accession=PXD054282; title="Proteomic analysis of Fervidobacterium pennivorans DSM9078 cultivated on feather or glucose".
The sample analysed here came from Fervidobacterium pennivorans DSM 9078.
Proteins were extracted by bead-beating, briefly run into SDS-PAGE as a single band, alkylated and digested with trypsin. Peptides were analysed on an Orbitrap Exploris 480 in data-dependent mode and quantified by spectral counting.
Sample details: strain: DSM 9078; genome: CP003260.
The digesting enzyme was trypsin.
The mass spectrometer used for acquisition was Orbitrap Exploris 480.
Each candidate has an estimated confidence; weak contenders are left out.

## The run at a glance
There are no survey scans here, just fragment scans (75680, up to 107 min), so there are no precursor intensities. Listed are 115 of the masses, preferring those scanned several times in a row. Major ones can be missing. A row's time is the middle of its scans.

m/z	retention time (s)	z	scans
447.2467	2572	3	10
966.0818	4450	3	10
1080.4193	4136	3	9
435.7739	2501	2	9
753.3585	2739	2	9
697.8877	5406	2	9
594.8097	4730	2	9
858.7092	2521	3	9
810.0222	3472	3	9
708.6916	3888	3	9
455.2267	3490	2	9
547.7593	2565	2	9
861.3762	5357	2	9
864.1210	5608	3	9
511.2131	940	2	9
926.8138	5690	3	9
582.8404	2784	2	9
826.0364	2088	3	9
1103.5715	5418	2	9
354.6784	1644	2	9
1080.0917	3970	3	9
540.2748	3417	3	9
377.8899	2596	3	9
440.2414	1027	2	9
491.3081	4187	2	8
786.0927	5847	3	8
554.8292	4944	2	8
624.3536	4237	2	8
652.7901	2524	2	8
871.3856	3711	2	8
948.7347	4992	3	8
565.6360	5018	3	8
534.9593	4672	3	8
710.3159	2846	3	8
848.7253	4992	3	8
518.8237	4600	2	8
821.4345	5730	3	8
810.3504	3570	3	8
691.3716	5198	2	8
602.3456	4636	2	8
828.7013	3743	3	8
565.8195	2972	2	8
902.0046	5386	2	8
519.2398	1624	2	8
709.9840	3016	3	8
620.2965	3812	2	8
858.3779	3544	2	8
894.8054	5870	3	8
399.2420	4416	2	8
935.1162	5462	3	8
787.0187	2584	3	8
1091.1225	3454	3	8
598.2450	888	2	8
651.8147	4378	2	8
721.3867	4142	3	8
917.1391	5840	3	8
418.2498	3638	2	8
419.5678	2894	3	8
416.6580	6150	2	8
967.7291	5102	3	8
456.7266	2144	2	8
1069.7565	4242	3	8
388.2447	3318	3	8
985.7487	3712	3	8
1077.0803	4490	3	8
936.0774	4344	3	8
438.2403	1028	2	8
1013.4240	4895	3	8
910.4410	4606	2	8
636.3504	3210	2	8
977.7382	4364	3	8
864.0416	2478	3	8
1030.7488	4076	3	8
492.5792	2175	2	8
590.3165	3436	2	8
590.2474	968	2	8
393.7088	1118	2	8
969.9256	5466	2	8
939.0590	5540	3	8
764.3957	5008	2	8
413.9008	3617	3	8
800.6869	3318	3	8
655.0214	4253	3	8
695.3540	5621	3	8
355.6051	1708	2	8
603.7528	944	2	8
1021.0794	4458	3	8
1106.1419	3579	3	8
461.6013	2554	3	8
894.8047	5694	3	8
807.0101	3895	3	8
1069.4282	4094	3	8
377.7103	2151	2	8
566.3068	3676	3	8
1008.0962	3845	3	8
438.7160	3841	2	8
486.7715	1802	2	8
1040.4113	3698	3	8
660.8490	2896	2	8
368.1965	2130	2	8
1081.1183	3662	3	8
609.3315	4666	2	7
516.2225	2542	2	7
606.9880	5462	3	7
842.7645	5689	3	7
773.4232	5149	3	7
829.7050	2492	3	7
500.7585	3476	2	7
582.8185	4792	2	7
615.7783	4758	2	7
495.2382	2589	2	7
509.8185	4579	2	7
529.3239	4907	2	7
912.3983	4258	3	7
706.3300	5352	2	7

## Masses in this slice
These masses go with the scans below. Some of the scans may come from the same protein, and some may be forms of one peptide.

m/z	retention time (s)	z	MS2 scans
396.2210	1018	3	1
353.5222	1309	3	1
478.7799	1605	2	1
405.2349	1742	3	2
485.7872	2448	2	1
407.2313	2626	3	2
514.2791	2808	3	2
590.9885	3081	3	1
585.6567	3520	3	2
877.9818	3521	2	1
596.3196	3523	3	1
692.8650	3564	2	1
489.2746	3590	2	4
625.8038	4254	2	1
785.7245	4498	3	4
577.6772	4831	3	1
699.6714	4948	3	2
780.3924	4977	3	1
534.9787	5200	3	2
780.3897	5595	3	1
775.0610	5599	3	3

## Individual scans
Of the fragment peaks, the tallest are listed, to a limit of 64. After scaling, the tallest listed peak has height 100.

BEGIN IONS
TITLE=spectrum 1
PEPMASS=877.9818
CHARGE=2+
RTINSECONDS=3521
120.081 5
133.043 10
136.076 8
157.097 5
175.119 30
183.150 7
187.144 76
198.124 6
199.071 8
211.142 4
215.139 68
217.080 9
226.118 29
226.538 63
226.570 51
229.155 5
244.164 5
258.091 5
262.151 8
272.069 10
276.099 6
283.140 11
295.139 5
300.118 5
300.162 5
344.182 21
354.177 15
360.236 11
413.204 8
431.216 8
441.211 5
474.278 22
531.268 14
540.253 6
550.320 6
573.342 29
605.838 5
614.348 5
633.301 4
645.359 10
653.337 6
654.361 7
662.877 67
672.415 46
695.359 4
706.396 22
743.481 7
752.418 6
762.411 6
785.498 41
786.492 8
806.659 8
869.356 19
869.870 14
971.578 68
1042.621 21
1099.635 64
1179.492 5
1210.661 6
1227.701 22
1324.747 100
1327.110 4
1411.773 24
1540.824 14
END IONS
Peak annotations:
m/z 175.12: y1+
m/z 187.14: a2+
m/z 198.12: PQ-CO internal
m/z 199.07: ES-H2O internal
m/z 215.14: b2+
m/z 217.08: ES internal
m/z 226.12: PQ internal
m/z 283.14: PQG internal
m/z 344.18: b3+
m/z 354.18: PQGA internal
m/z 360.24: y3+
m/z 413.20: b4-H2O+
m/z 431.22: b4+
m/z 474.28: y4+
m/z 540.25: PQGAW internal
m/z 550.32: y10++
m/z 573.34: y5+
m/z 605.84: y11-NH3++
m/z 614.35: y11++
m/z 653.34: PQGAWI internal
m/z 654.36: y12-NH3++
m/z 662.88: y12++
m/z 672.42: y6+
m/z 706.40: y13++
m/z 762.41: y14-NH3++
m/z 785.50: y7+
m/z 971.58: y8+
m/z 1042.62: y9+
m/z 1099.64: y10+
m/z 1210.66: y11-NH3+
m/z 1227.70: y11+
m/z 1324.75: y12+
m/z 1411.77: y13+
m/z 1540.82: y14+
Candidate sequences: {"TLESPQGAWIVVNGKR": "99%"}

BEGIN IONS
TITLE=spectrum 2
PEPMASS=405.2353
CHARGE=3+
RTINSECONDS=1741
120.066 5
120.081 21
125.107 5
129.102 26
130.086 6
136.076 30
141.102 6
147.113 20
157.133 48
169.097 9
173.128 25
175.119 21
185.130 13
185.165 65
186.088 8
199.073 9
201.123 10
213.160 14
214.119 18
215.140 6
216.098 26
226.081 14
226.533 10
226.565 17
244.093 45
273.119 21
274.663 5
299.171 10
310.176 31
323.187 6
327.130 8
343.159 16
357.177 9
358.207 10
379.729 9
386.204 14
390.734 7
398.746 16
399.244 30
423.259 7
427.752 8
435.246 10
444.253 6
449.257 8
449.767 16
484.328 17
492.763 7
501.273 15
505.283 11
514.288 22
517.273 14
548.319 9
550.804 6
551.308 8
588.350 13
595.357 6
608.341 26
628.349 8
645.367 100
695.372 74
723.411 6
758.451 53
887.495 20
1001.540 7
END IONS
Peak annotations:
m/z 129.10: y1-H2O+
m/z 130.09: y1-NH3+
m/z 147.11: y1+
m/z 185.17: a2+
m/z 213.16: b2+
m/z 310.18: b3-NH3+
m/z 323.19: y6++
m/z 343.16: VNE internal
m/z 357.18: NEI internal
m/z 379.73: y7++
m/z 435.25: y8-H2O++
m/z 444.25: y8++
m/z 492.76: y9-NH3++
m/z 501.27: y9++
m/z 550.80: y10++
m/z 588.35: y5+
m/z 608.34: b6-H2O+
m/z 645.37: y6+
m/z 758.45: y7+
m/z 887.50: y8+
m/z 1001.54: y9+
Candidate sequences: {"IVNEIGGIRDK": "99%"}

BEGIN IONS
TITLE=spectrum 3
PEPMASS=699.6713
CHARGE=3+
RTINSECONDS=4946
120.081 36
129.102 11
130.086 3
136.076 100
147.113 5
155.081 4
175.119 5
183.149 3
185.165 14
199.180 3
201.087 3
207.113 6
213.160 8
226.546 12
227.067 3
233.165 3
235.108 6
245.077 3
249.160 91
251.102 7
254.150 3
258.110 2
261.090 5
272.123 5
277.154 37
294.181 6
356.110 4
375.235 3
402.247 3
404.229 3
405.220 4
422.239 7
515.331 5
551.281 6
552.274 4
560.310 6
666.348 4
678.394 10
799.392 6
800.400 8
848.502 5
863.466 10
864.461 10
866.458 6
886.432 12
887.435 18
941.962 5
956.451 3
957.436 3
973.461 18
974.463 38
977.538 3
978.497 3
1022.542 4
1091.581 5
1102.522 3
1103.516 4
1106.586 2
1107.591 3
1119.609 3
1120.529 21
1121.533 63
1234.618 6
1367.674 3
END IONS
Peak annotations:
m/z 136.08: imm Y
m/z 175.12: y1+
m/z 227.07: b2-H2O+
m/z 245.08: b2+
m/z 356.11: b3-H2O+
m/z 402.25: y3+
m/z 515.33: y4+
m/z 678.39: y5+
m/z 848.50: y7+
m/z 977.54: y8+
m/z 1091.58: y9+
Candidate sequences: {"EDEMEMLKNEGLYINIR": "95%"}

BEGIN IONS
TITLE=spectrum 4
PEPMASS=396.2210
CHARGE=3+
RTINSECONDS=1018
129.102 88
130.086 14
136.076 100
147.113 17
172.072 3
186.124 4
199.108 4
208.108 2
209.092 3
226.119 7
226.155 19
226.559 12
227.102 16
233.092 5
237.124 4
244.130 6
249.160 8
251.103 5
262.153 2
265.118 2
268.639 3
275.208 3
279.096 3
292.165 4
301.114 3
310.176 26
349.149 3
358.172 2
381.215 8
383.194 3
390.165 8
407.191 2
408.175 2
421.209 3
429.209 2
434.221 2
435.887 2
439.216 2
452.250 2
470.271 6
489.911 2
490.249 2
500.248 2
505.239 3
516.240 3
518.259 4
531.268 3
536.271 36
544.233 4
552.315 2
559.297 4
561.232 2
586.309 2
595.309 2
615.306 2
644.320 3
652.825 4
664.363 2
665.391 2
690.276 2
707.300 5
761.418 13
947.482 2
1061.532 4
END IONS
Peak annotations:
m/z 129.10: y1-H2O+
m/z 130.09: y1-NH3+
m/z 136.08: imm Y
m/z 147.11: y1+
m/z 275.21: y2+
m/z 505.24: b4-NH3+
m/z 552.32: y4+
m/z 665.39: y5+
Candidate sequences: {"KTYEINYKK": "40%"}

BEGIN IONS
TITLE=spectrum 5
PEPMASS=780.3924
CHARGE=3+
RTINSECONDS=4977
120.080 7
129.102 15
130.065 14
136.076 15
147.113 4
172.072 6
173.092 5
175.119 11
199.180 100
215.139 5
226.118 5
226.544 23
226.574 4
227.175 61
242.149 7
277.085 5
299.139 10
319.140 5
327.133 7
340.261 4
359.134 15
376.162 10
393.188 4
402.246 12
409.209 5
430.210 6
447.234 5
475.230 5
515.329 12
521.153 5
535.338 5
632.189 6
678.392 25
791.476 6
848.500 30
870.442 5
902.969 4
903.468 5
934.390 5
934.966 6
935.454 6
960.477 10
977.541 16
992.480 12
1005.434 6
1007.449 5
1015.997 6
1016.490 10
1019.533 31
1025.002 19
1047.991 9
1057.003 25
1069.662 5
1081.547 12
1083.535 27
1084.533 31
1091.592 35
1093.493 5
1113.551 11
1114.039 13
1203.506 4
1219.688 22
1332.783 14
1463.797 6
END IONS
Against scan 3, this peptide measures about 242.16 Da heavier. The peaks in common include scan 3's y1+, y3+, y4+, y5+, y7+, y8+ and y9+.
Peak annotations:
m/z 136.08: imm Y
m/z 175.12: y1+
m/z 199.18: a2+
m/z 227.18: b2+
m/z 277.09: EM(ox) internal
m/z 402.25: y3+
m/z 515.33: y4+
m/z 521.15: EDEM(ox) internal
m/z 678.39: y5+
m/z 791.48: y6+
m/z 848.50: y7+
m/z 870.44: y14++
m/z 902.97: y15-CH4SO++
m/z 903.47: y15-CH4SO++ iso1
m/z 934.97: y15++
m/z 960.48: y16-CH4SO++
m/z 977.54: y8+
m/z 992.48: y16++
m/z 1025.00: y17-CH4SO++
m/z 1047.99: y17-H2O++
m/z 1057.00: y17++
m/z 1081.55: y18-CH4SO++
m/z 1091.59: y9+
m/z 1113.55: y18++
m/z 1219.69: y10+
m/z 1463.80: y12+
Candidate sequences: {"ILEDEM(ox)EMLKNEGLYINIR": "85%", "ILEDEMEM(ox)LKNEGLYINIR": "10%"}
The site of the modification is ambiguous.
Probable second peptide in the scan: GNFGVPTVFVSM(ox)MR [z=2] - b2+ 172.07, b3+ 319.14, b4+ 376.16, b5+ 475.23, y9+ 1083.54

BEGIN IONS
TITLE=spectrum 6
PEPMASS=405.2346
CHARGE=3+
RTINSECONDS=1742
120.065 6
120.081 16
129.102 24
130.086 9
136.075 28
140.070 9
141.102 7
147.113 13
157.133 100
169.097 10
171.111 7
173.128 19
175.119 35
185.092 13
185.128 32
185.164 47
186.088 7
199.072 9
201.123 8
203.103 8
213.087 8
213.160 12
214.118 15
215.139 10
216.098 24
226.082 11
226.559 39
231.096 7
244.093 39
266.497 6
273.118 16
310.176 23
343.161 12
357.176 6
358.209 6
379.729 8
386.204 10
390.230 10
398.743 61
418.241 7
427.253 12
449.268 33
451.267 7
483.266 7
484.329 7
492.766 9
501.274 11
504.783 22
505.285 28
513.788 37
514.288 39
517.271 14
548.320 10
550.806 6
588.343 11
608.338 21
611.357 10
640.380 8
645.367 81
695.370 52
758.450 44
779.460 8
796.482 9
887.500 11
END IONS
Same precursor as scan 2 and at about the same time. Shared peaks include scan 2's y1+, y5+, y6+, y7+, y7++, y8+, y9++ and y10++.
Peak annotations:
m/z 129.10: y1-H2O+
m/z 130.09: y1-NH3+
m/z 147.11: y1+
m/z 185.16: a2+
m/z 213.16: b2+
m/z 310.18: b3-NH3+
m/z 343.16: VNE internal
m/z 357.18: NEI internal
m/z 379.73: y7++
m/z 418.24: y3+
m/z 492.77: y9-NH3++
m/z 501.27: y9++
m/z 550.81: y10++
m/z 588.34: y5+
m/z 608.34: b6-H2O+
m/z 645.37: y6+
m/z 758.45: y7+
m/z 887.50: y8+
Candidate sequences: {"IVNEIGGIRDK": "99%"}

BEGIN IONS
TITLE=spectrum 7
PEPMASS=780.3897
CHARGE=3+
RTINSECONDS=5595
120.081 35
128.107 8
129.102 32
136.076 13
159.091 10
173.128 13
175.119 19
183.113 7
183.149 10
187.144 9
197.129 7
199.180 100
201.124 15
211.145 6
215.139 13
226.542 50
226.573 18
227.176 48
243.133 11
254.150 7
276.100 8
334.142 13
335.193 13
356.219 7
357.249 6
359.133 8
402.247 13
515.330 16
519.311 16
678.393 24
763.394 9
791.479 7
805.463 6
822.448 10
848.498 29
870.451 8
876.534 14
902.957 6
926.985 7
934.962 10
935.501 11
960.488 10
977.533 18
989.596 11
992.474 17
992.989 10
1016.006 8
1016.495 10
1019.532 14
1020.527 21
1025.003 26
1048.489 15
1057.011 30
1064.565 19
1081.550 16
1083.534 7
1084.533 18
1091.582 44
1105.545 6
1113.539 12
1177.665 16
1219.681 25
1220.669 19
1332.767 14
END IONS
The same precursor as scan 5, but 10 min later. Shared peaks include scan 5's y8+, y9+, y10+, y14++, y15++, y16++, y17++ and y18++.
Peak annotations:
m/z 136.08: imm Y
m/z 175.12: y1+
m/z 199.18: a2+
m/z 215.14: LE-CO internal
m/z 227.18: b2+
m/z 243.13: LE internal
m/z 356.22: b3+
m/z 402.25: y3+
m/z 515.33: y4+
m/z 678.39: y5+
m/z 791.48: y6+
m/z 848.50: y7+
m/z 870.45: y14++
m/z 934.96: y15++
m/z 960.49: y16-CH4SO++
m/z 977.53: y8+
m/z 992.47: y16++
m/z 1025.00: y17-CH4SO++
m/z 1048.49: y17-NH3++
m/z 1057.01: y17++
m/z 1081.55: y18-CH4SO++
m/z 1091.58: y9+
m/z 1113.54: y18++
m/z 1219.68: y10+
m/z 1332.77: y11+
Candidate sequences: {"ILEDEM(ox)EMLKNEGLYINIR": "65%", "ILEDEMEM(ox)LKNEGLYINIR": "35%"}
The site of the modification is ambiguous.

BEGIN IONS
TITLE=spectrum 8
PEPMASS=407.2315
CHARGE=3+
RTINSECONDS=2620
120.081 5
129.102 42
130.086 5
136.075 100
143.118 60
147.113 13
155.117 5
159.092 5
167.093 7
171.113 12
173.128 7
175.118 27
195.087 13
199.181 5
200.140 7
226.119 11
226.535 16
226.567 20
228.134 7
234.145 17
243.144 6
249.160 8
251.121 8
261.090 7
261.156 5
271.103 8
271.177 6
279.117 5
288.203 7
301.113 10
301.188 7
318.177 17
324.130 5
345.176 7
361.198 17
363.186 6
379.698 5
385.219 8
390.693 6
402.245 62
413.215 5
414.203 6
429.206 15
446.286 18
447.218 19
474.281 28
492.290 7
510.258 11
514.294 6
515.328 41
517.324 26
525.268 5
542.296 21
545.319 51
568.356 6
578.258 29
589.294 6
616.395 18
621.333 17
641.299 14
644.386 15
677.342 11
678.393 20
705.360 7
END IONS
Against scan 3, this peptide measures about 877.32 Da lighter. Shared peaks include that scan's y1+, y3+, y4+ and y5+.
Peak annotations:
m/z 136.08: imm Y
m/z 175.12: y1+
m/z 226.12: b2-NH3+
m/z 243.14: b2+
m/z 271.18: y2-NH3+
m/z 288.20: y2+
m/z 301.11: NEG internal
m/z 385.22: y3-NH3+
m/z 402.25: y3+
m/z 429.21: b4+
m/z 514.29: a5+
m/z 515.33: y4+
m/z 525.27: b5-NH3+
m/z 542.30: b5+
m/z 678.39: y5+
m/z 705.36: b6+
Candidate sequences: {"KNEGLYINIR": "99%"}

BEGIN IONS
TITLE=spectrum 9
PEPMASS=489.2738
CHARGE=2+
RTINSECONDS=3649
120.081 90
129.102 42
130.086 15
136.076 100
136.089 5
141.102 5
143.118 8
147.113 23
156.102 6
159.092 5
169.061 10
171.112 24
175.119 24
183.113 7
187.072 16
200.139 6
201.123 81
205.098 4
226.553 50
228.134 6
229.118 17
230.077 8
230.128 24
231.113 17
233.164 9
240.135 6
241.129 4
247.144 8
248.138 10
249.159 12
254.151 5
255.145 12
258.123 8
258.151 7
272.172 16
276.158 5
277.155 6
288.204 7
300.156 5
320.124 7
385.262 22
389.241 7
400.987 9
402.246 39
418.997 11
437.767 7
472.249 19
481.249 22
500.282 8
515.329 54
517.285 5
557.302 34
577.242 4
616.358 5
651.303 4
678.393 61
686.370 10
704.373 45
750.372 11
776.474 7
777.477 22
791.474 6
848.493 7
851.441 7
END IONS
Compared with scan 8, this peptide measures about 242.14 Da lighter. The peaks in common include that scan's y1+, y2+, y3+, y4+ and y5+. Shifted by that mass: that scan's b4+ to 187.07 (b2+ here), b5+ to 300.16 (b3+ here).
Peak annotations:
m/z 136.08: imm Y
m/z 169.06: b2-H2O+
m/z 175.12: y1+
m/z 187.07: b2+
m/z 288.20: y2+
m/z 300.16: b3+
m/z 402.25: y3+
m/z 515.33: y4+
m/z 678.39: y5+
m/z 791.47: y6+
m/z 848.49: y7+
Candidate sequences: {"EGLYINIR": "99%"}

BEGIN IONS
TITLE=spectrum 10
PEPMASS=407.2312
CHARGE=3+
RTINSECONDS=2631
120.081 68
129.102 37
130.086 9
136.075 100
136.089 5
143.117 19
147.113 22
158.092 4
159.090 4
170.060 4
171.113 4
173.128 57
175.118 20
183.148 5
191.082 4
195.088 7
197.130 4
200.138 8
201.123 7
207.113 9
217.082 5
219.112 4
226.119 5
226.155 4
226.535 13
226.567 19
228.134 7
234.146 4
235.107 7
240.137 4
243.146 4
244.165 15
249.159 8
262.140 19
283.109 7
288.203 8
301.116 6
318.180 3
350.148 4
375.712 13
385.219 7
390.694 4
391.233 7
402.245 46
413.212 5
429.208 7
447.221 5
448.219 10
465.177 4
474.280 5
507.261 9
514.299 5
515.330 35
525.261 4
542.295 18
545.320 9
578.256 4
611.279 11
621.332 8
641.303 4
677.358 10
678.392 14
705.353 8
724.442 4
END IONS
Same precursor as scan 8 and at about the same time. The peaks in common include that scan's b4+, b5+, b6+, y1+, y2+, y3+, y4+ and y5+.
Peak annotations:
m/z 136.08: imm Y
m/z 158.09: y1-NH3+
m/z 175.12: y1+
m/z 226.12: b2-NH3+
m/z 243.15: b2+
m/z 288.20: y2+
m/z 385.22: y3-NH3+
m/z 402.25: y3+
m/z 429.21: b4+
m/z 514.30: a5+
m/z 515.33: y4+
m/z 525.26: b5-NH3+
m/z 542.30: b5+
m/z 677.36: a6+
m/z 678.39: y5+
m/z 705.35: b6+
Candidate sequences: {"KNEGLYINIR": "99%"}

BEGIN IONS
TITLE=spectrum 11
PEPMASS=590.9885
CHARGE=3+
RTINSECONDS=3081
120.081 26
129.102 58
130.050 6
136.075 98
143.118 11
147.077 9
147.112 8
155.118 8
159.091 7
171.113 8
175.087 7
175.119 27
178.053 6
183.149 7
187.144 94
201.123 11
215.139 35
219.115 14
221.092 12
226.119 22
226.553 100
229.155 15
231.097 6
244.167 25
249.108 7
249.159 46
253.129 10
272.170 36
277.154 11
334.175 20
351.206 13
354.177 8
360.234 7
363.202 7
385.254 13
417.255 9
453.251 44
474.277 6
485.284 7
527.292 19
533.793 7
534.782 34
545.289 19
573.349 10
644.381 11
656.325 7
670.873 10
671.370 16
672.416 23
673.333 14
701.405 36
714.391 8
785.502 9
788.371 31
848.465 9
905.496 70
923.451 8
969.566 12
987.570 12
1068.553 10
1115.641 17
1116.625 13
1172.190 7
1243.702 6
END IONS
Against scan 1, this peptide measures about 15.99 Da heavier. The peaks in common include scan 1's b2+, y1+, y3+, y4+, y5+, y6+ and y7+. Moved by the same mass, divided by the ion's charge: that scan's y8+ to 987.57, y10+ to 1115.64, y11+ to 1243.70, y12++ to 670.87, y13++ to 714.39.
Peak annotations:
m/z 159.09: imm W
m/z 175.12: y1+
m/z 187.14: a2+
m/z 215.14: b2+
m/z 354.18: PQGA internal
m/z 360.23: y3+
m/z 474.28: y4+
m/z 573.35: y5+
m/z 656.33: b6+
m/z 670.87: y12++
m/z 671.37: y12++ iso1
m/z 672.42: y6+
m/z 714.39: y13++
m/z 785.50: y7+
m/z 987.57: y8+
m/z 1115.64: y10+
m/z 1243.70: y11+
Candidate sequences: {"TLESPQGAW(ox)IVVNGKR": "90%"}

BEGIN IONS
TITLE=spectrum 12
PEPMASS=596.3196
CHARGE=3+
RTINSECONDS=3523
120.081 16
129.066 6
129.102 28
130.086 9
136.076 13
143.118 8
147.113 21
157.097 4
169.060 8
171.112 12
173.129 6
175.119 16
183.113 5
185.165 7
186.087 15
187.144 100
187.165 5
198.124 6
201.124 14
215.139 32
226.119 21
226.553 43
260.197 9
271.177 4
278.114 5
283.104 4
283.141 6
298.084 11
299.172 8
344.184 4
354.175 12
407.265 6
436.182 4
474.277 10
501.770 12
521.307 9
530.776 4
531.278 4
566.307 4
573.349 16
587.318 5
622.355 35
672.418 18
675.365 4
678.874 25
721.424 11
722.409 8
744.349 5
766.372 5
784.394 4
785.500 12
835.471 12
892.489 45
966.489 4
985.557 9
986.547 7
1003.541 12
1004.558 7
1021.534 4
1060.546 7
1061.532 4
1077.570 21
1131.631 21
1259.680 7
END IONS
Against scan 1, the neutral mass is about 31.99 Da heavier. The peaks in common include that scan's b2+, b3+, y1+, y4+, y5+, y6+ and y7+. Shifted by that mass, divided by the ion's charge: that scan's y10+ to 1131.63, y10++ to 566.31, y11+ to 1259.68, y12++ to 678.87.
Peak annotations:
m/z 175.12: y1+
m/z 187.14: a2+
m/z 215.14: b2+
m/z 283.14: PQG internal
m/z 344.18: b3+
m/z 354.18: PQGA internal
m/z 474.28: y4+
m/z 566.31: y10++
m/z 573.35: y5+
m/z 672.42: y6+
m/z 678.87: y12++
m/z 766.37: b8-H2O+
m/z 784.39: b8+
m/z 785.50: y7+
m/z 986.55: y8-NH3+
m/z 1131.63: y10+
m/z 1259.68: y11+
Candidate sequences: {"TLESPQGAW(diox)IVVNGKR": "90%"}

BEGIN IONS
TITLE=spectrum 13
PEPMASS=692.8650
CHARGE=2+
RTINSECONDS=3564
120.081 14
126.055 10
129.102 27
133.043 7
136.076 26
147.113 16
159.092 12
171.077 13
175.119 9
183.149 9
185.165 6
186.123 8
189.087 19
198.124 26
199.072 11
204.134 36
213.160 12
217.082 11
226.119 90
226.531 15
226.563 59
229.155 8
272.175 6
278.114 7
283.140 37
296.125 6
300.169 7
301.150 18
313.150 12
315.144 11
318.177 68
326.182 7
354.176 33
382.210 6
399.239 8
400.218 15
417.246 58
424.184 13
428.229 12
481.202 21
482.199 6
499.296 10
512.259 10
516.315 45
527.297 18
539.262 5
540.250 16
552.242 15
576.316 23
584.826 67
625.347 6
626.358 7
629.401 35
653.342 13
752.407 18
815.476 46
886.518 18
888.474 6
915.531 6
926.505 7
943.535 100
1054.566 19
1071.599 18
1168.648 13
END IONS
Peak annotations:
m/z 129.10: y1-H2O+
m/z 147.11: y1+
m/z 159.09: imm W
m/z 185.17: IV-CO internal
m/z 186.12: y2-H2O+
m/z 189.09: a2+
m/z 198.12: PQ-CO internal
m/z 199.07: b2-H2O+
m/z 204.13: y2+
m/z 213.16: IV internal
m/z 217.08: b2+
m/z 226.12: PQ internal
m/z 283.14: PQG internal
m/z 296.13: b3-H2O+
m/z 300.17: y3-H2O+
m/z 301.15: y3-NH3+
m/z 313.15: SPQ internal
m/z 315.14: GAW internal
m/z 318.18: y3+
m/z 354.18: PQGA internal
m/z 399.24: WIV internal
m/z 400.22: y4-NH3+
m/z 417.25: y4+
m/z 424.18: b4-H2O+
m/z 428.23: GAWI internal
m/z 481.20: b5-H2O+
m/z 516.32: y5+
m/z 552.24: b6-H2O+
m/z 576.32: y11-NH3++
m/z 584.83: y11++
m/z 629.40: y6+
m/z 653.34: PQGAWI internal
m/z 815.48: y7+
m/z 886.52: y8+
m/z 926.51: y9-NH3+
m/z 943.54: y9+
m/z 1054.57: y10-NH3+
m/z 1071.60: y10+
m/z 1168.65: y11+
Candidate sequences: {"ESPQGAWIVVNGK": "99%"}

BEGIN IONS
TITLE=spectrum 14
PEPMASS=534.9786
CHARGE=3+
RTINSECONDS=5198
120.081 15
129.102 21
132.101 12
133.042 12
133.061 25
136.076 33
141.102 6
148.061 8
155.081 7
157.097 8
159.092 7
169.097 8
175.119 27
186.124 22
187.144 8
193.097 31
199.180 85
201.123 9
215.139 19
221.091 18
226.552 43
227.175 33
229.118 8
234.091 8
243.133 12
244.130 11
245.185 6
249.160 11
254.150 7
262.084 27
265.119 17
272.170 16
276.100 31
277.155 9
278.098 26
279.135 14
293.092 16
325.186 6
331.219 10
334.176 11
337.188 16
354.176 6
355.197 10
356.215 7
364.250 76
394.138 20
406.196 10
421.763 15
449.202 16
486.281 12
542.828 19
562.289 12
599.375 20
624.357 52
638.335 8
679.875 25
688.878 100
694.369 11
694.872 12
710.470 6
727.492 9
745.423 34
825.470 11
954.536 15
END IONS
Peak annotations:
m/z 136.08: imm Y
m/z 175.12: y1+
m/z 199.18: a2+
m/z 215.14: LE-CO internal
m/z 227.18: b2+
m/z 243.13: LE internal
m/z 249.16: YL-CO internal
m/z 277.16: YL internal
m/z 331.22: y2+
m/z 356.22: b3+
m/z 364.25: y6++
m/z 406.20: LEY internal
m/z 421.76: y7++
m/z 486.28: y8++
m/z 542.83: y9++
m/z 624.36: y10++
m/z 679.88: y11-H2O++
m/z 688.88: y11++
m/z 710.47: y6-NH3+
m/z 727.49: y6+
m/z 745.42: y12++
m/z 954.54: y8-NH3+
Candidate sequences: {"LLEYLEDGLLLRR": "99%"}

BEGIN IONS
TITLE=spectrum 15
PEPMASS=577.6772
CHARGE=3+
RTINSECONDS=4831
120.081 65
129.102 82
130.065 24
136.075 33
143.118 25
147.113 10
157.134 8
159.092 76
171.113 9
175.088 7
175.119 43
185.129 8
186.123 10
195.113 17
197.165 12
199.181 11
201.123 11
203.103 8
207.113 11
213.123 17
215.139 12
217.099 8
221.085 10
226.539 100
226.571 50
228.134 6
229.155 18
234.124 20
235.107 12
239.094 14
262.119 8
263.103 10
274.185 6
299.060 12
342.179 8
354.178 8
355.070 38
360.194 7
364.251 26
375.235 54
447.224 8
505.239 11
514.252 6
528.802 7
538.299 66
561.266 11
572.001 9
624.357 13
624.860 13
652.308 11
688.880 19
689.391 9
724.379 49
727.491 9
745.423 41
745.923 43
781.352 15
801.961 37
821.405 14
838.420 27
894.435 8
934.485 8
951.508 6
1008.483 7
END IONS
Relative to scan 14, this peptide measures about 128.10 Da heavier. Recurring here: that scan's y1+, y6+, y6++, y10++, y11++ and y12++.
Peak annotations:
m/z 136.08: imm Y
m/z 175.12: y1+
m/z 364.25: y6++
m/z 572.00: precursor-NH3+++
m/z 624.36: y10++
m/z 624.86: y10++ iso1
m/z 688.88: y11++
m/z 727.49: y6+
m/z 745.42: y12++
m/z 745.92: y12++ iso1
m/z 801.96: y13++
Candidate sequences: {"KLLEYLEDGLLLRR": "90%"}

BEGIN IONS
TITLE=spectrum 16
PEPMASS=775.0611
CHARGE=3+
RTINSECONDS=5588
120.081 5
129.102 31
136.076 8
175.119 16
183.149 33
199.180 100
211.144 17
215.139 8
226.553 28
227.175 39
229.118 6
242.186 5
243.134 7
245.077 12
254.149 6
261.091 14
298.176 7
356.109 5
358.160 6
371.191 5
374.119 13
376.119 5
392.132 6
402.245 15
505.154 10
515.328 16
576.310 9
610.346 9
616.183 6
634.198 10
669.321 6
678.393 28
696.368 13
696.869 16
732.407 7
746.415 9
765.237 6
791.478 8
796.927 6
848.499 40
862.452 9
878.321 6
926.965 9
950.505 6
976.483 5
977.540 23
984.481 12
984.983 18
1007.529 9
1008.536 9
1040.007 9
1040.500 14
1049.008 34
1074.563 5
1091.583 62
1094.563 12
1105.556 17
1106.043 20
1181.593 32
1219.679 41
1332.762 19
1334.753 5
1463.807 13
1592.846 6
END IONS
Against scan 5, this peptide measures about 15.99 Da lighter. The peaks in common include scan 5's y4+, y5+, y6+, y7+, y8+, y9+, y10+ and y12+. Shifted by that mass, divided by the ion's charge: that scan's y14++ to 862.45, y15++ to 926.97, y16++ to 984.48, y17++ to 1049.01.
Peak annotations:
m/z 136.08: imm Y
m/z 175.12: y1+
m/z 199.18: a2+
m/z 215.14: LE-CO internal
m/z 227.18: b2+
m/z 242.19: LK internal
m/z 243.13: LE internal
m/z 245.08: ED internal
m/z 261.09: EM internal
m/z 356.11: EDE-H2O internal
m/z 358.16: LED internal
m/z 374.12: EDE internal
m/z 376.12: DEM internal
m/z 392.13: MEM internal
m/z 402.25: y3+
m/z 515.33: y4+
m/z 610.35: y10++
m/z 678.39: y5+
m/z 732.41: y12++
m/z 791.48: y6+
m/z 796.93: y13++
m/z 848.50: y7+
m/z 862.45: y14++
m/z 926.97: y15++
m/z 977.54: y8+
m/z 984.48: y16++
m/z 984.98: y16++ iso1
m/z 1040.01: y17-H2O++
m/z 1040.50: y17-H2O++ iso1
m/z 1049.01: y17++
m/z 1074.56: y9-NH3+
m/z 1091.58: y9+
m/z 1219.68: y10+
m/z 1332.76: y11+
m/z 1463.81: y12+
m/z 1592.85: y13+
Candidate sequences: {"ILEDEMEMLKNEGLYINIR": "99%"}

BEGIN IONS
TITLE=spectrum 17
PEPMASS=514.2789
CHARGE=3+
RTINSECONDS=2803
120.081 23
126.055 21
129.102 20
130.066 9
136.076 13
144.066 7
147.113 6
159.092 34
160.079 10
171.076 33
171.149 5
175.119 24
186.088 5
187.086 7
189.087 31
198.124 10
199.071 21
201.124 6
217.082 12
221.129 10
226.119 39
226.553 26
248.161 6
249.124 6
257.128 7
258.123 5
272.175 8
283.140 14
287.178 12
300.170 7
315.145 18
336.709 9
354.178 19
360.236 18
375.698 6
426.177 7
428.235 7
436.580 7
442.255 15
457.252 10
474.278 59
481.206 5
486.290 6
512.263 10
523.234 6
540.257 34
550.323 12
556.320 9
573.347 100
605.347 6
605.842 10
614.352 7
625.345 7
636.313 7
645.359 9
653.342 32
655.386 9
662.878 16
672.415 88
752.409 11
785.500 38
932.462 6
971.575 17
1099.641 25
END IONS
Compared with scan 13, the neutral mass is about 156.10 Da heavier. The peaks in common include scan 13's b2+. Moved by the same mass: that scan's y2+ to 360.24 (y3+ here), y3+ to 474.28 (y4+ here), y4+ to 573.35 (y5+ here), y5+ to 672.42 (y6+ here), y6+ to 785.50 (y7+ here).
Peak annotations:
m/z 159.09: imm W
m/z 175.12: y1+
m/z 186.09: QG internal
m/z 189.09: a2+
m/z 198.12: PQ-CO internal
m/z 199.07: b2-H2O+
m/z 217.08: b2+
m/z 226.12: PQ internal
m/z 258.12: AW internal
m/z 272.18: WI-CO internal
m/z 283.14: PQG internal
m/z 287.18: y5++
m/z 300.17: WI internal
m/z 315.15: GAW internal
m/z 336.71: y6++
m/z 354.18: PQGA internal
m/z 360.24: y3+
m/z 442.26: y12+++
m/z 457.25: y4-NH3+
m/z 474.28: y4+
m/z 481.21: b5-H2O+
m/z 486.29: y8++
m/z 540.26: PQGAW internal
m/z 550.32: y10++
m/z 556.32: y5-NH3+
m/z 573.35: y5+
m/z 605.84: y11-NH3++
m/z 614.35: y11++
m/z 653.34: PQGAWI internal
m/z 655.39: y6-NH3+
m/z 662.88: y12++
m/z 672.42: y6+
m/z 785.50: y7+
m/z 971.58: y8+
m/z 1099.64: y10+
Candidate sequences: {"ESPQGAWIVVNGKR": "99%"}

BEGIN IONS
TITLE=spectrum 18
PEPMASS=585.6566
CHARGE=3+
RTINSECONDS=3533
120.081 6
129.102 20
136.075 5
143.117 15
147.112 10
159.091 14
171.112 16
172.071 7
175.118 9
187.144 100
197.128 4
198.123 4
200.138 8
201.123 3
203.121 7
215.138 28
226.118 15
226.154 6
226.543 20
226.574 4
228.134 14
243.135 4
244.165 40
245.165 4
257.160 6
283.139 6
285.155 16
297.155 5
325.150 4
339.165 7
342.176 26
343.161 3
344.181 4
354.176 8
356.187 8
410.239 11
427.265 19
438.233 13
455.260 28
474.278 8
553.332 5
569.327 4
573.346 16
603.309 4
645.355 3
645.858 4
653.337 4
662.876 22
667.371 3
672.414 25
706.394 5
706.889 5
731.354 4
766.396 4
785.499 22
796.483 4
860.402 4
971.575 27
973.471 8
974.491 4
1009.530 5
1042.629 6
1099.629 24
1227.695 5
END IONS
Same neutral mass as scan 1, at another charge and at about the same time. Recurring here: scan 1's y5+, y6+, y7+, y8+, y10+, y11+, y12++ and y13++.
Peak annotations:
m/z 159.09: imm W
m/z 172.07: NG internal
m/z 175.12: y1+
m/z 187.14: a2+
m/z 197.13: b2-H2O+
m/z 198.12: PQ-CO internal
m/z 215.14: b2+
m/z 226.12: PQ internal
m/z 243.14: LE internal
m/z 283.14: PQG internal
m/z 344.18: b3+
m/z 354.18: PQGA internal
m/z 474.28: y4+
m/z 573.35: y5+
m/z 653.34: PQGAWI internal
m/z 662.88: y12++
m/z 672.41: y6+
m/z 706.39: y13++
m/z 785.50: y7+
m/z 971.58: y8+
m/z 1099.63: y10+
m/z 1227.70: y11+
Candidate sequences: {"TLESPQGAWIVVNGKR": "99%"}

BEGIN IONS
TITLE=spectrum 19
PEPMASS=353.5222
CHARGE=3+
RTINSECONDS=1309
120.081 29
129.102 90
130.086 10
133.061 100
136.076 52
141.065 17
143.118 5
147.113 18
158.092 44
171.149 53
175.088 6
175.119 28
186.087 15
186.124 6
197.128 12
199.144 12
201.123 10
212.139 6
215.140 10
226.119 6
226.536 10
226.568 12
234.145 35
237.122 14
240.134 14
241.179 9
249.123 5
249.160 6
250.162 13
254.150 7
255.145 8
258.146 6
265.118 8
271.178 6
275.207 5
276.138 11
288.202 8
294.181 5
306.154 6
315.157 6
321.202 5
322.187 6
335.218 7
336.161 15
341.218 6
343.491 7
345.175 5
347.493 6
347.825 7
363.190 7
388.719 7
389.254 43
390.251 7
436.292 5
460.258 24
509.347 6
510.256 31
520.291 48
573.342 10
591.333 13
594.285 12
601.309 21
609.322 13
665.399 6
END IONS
Peak annotations:
m/z 129.10: y1-H2O+
m/z 130.09: y1-NH3+
m/z 136.08: imm Y
m/z 147.11: y1+
m/z 237.12: a2+
m/z 265.12: b2+
m/z 275.21: y2+
m/z 388.72: y6-H2O++
m/z 665.40: y5+
Candidate sequences: {"TYEINYKK": "90%"}

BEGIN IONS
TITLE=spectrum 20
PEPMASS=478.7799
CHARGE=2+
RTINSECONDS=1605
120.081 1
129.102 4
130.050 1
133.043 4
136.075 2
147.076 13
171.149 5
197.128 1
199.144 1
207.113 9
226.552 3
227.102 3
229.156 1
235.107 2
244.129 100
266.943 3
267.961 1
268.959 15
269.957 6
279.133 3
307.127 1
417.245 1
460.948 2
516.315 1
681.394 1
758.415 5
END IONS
Peak annotations:
m/z 171.15: a2+
m/z 199.14: b2+
m/z 758.42: y7+
Candidate sequences: {"VVNEIGGIR": "60%"}

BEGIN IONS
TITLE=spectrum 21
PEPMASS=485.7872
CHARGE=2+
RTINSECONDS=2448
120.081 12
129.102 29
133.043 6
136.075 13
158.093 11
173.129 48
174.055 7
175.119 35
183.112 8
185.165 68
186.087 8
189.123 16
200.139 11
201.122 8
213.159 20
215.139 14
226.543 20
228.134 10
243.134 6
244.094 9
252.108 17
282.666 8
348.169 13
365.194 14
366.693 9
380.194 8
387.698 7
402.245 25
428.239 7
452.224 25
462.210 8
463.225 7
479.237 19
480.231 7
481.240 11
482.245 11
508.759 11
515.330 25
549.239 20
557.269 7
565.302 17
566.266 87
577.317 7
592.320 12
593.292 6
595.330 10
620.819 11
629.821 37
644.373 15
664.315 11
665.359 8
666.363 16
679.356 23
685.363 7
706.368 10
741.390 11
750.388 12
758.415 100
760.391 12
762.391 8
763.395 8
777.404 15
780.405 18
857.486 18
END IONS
Compared with scan 6, the neutral mass is about 243.12 Da lighter. The peaks in common include that scan's b2+. Moved by the same mass: scan 6's y3+ to 175.12 (y1+ here), y6+ to 402.25 (y4+ here), y7+ to 515.33 (y5+ here), y8+ to 644.37 (y6+ here).
Peak annotations:
m/z 158.09: y1-NH3+
m/z 175.12: y1+
m/z 185.17: a2+
m/z 213.16: b2+
m/z 228.13: IGG internal
m/z 402.25: y4+
m/z 515.33: y5+
m/z 644.37: y6+
m/z 665.36: b7-H2O+
m/z 741.39: y7-NH3+
m/z 758.42: y7+
m/z 857.49: y8+
Candidate sequences: {"IVNEIGGIR": "99%"}

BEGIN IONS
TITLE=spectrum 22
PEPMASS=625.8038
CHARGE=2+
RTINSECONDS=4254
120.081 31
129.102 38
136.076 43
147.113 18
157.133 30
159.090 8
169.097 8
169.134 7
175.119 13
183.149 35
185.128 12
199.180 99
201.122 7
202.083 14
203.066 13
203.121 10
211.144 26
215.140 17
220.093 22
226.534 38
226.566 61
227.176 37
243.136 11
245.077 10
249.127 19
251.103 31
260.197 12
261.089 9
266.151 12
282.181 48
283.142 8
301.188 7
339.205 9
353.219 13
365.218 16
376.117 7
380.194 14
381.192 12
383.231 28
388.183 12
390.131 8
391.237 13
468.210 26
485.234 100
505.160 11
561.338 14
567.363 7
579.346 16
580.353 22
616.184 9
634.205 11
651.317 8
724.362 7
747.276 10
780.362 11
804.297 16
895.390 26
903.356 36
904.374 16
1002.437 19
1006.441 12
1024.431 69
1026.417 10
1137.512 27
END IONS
Relative to scan 16, this peptide measures about 1072.57 Da lighter. Shared peaks include scan 16's b2+. Moved by the same mass: that scan's y10+ to 147.11 (y1+ here), y11+ to 260.20 (y2+ here), y12+ to 391.24 (y3+ here).
Peak annotations:
m/z 129.10: y1-H2O+
m/z 147.11: y1+
m/z 199.18: a2+
m/z 227.18: b2+
m/z 260.20: y2+
m/z 376.12: DEM internal
m/z 390.13: EME internal
m/z 391.24: y3+
m/z 505.16: EDEM internal
m/z 651.32: y5+
m/z 780.36: y6+
m/z 895.39: y7+
m/z 1024.43: y8+
m/z 1137.51: y9+
Candidate sequences: {"ILEDEMEMLK": "99%"}

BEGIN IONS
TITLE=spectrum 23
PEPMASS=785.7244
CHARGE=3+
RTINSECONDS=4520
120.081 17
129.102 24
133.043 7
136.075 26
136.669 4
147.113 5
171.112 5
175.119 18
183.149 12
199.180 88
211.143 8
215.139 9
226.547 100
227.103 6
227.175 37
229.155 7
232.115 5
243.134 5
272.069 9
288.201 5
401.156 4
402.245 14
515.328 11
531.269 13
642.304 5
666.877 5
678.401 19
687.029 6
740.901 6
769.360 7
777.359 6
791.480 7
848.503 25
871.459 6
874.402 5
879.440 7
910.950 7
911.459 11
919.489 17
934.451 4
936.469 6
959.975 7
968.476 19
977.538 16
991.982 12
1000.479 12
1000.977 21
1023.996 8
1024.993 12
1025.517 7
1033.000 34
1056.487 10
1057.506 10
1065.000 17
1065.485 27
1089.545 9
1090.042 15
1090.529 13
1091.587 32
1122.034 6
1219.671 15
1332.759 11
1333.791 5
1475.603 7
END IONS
Compared with scan 5, the neutral mass is about 16.00 Da heavier. The peaks in common include scan 5's y3+, y4+, y5+, y6+, y7+, y8+, y9+ and y10+. Shifted by that mass, divided by the ion's charge: scan 5's y16++ to 1000.48, y17++ to 1065.00.
Peak annotations:
m/z 136.08: imm Y
m/z 171.11: GL internal
m/z 175.12: y1+
m/z 199.18: a2+
m/z 215.14: LE-CO internal
m/z 227.18: b2+
m/z 243.13: LE internal
m/z 288.20: y2+
m/z 402.25: y3+
m/z 515.33: y4+
m/z 666.88: y11++
m/z 678.40: y5+
m/z 791.48: y6+
m/z 848.50: y7+
m/z 934.45: y15-NH3++
m/z 968.48: b16-H2O++
m/z 977.54: y8+
m/z 991.98: y16-NH3++
m/z 1000.48: y16++
m/z 1000.98: y16++ iso1
m/z 1033.00: y17-CH4SO++
m/z 1056.49: y17-NH3++
m/z 1065.00: y17++
m/z 1091.59: y9+
m/z 1219.67: y10+
m/z 1332.76: y11+
Candidate sequences: {"ILEDEM(ox)EM(ox)LKNEGLYINIR": "99%"}

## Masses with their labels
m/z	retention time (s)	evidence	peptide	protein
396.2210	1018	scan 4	KTYEINYKK (only a guess)	Fe-S oxidoreductase (H9UC22), if the peptide is right
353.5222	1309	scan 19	TYEINYKK	Fe-S oxidoreductase (H9UC22)
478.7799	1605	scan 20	VVNEIGGIR (uncertain)	a variant or close relative of Fe-S oxidoreductase (H9UC22), if the peptide is right
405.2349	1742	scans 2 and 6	IVNEIGGIRDK	Fe-S oxidoreductase (H9UC22)
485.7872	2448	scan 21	IVNEIGGIR	Fe-S oxidoreductase (H9UC22)
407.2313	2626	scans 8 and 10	KNEGLYINIR	8-amino-7-ketopelargonate synthase (H9UDV1)
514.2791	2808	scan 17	ESPQGAWIVVNGKR	8-amino-7-ketopelargonate synthase (H9UDV1)
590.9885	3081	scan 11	TLESPQGAW(ox)IVVNGKR	8-amino-7-ketopelargonate synthase (H9UDV1)
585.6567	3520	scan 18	TLESPQGAWIVVNGKR	8-amino-7-ketopelargonate synthase (H9UDV1)
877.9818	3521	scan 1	TLESPQGAWIVVNGKR	8-amino-7-ketopelargonate synthase (H9UDV1)
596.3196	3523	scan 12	TLESPQGAW(diox)IVVNGKR	8-amino-7-ketopelargonate synthase (H9UDV1)
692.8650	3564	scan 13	ESPQGAWIVVNGK	8-amino-7-ketopelargonate synthase (H9UDV1)
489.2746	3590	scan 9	EGLYINIR	8-amino-7-ketopelargonate synthase (H9UDV1)
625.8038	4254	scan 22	ILEDEMEMLK	8-amino-7-ketopelargonate synthase (H9UDV1)
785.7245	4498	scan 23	ILEDEM(ox)EM(ox)LKNEGLYINIR	8-amino-7-ketopelargonate synthase (H9UDV1)
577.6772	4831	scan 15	KLLEYLEDGLLLRR	Fe-S oxidoreductase (H9UC22)
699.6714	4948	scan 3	EDEMEMLKNEGLYINIR	8-amino-7-ketopelargonate synthase (H9UDV1)
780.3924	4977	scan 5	ILEDEM(ox)EMLKNEGLYINIR (site uncertain)	8-amino-7-ketopelargonate synthase (H9UDV1)
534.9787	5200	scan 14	LLEYLEDGLLLRR	Fe-S oxidoreductase (H9UC22)
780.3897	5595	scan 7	ILEDEM(ox)EMLKNEGLYINIR (site uncertain)	8-amino-7-ketopelargonate synthase (H9UDV1)
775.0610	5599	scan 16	ILEDEMEMLKNEGLYINIR	8-amino-7-ketopelargonate synthase (H9UDV1)

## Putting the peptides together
- Scans 1, 3, 5, 7, 8, 9, 10, 11, 12, 13, 16, 17, 18, 22 and 23: 8 peptides of 8-amino-7-ketopelargonate synthase (Ferpe_1636, H9UDV1). These scans cover residues 6-40 of its 395 residues.
- Scans 2, 6, 14, 15, 19 and 21: 5 peptides of Fe-S oxidoreductase (Ferpe_0955, H9UC22). These scans cover residues 324-334 and 357-377 of its 533 residues. Scans 4 and 20 may belong here too.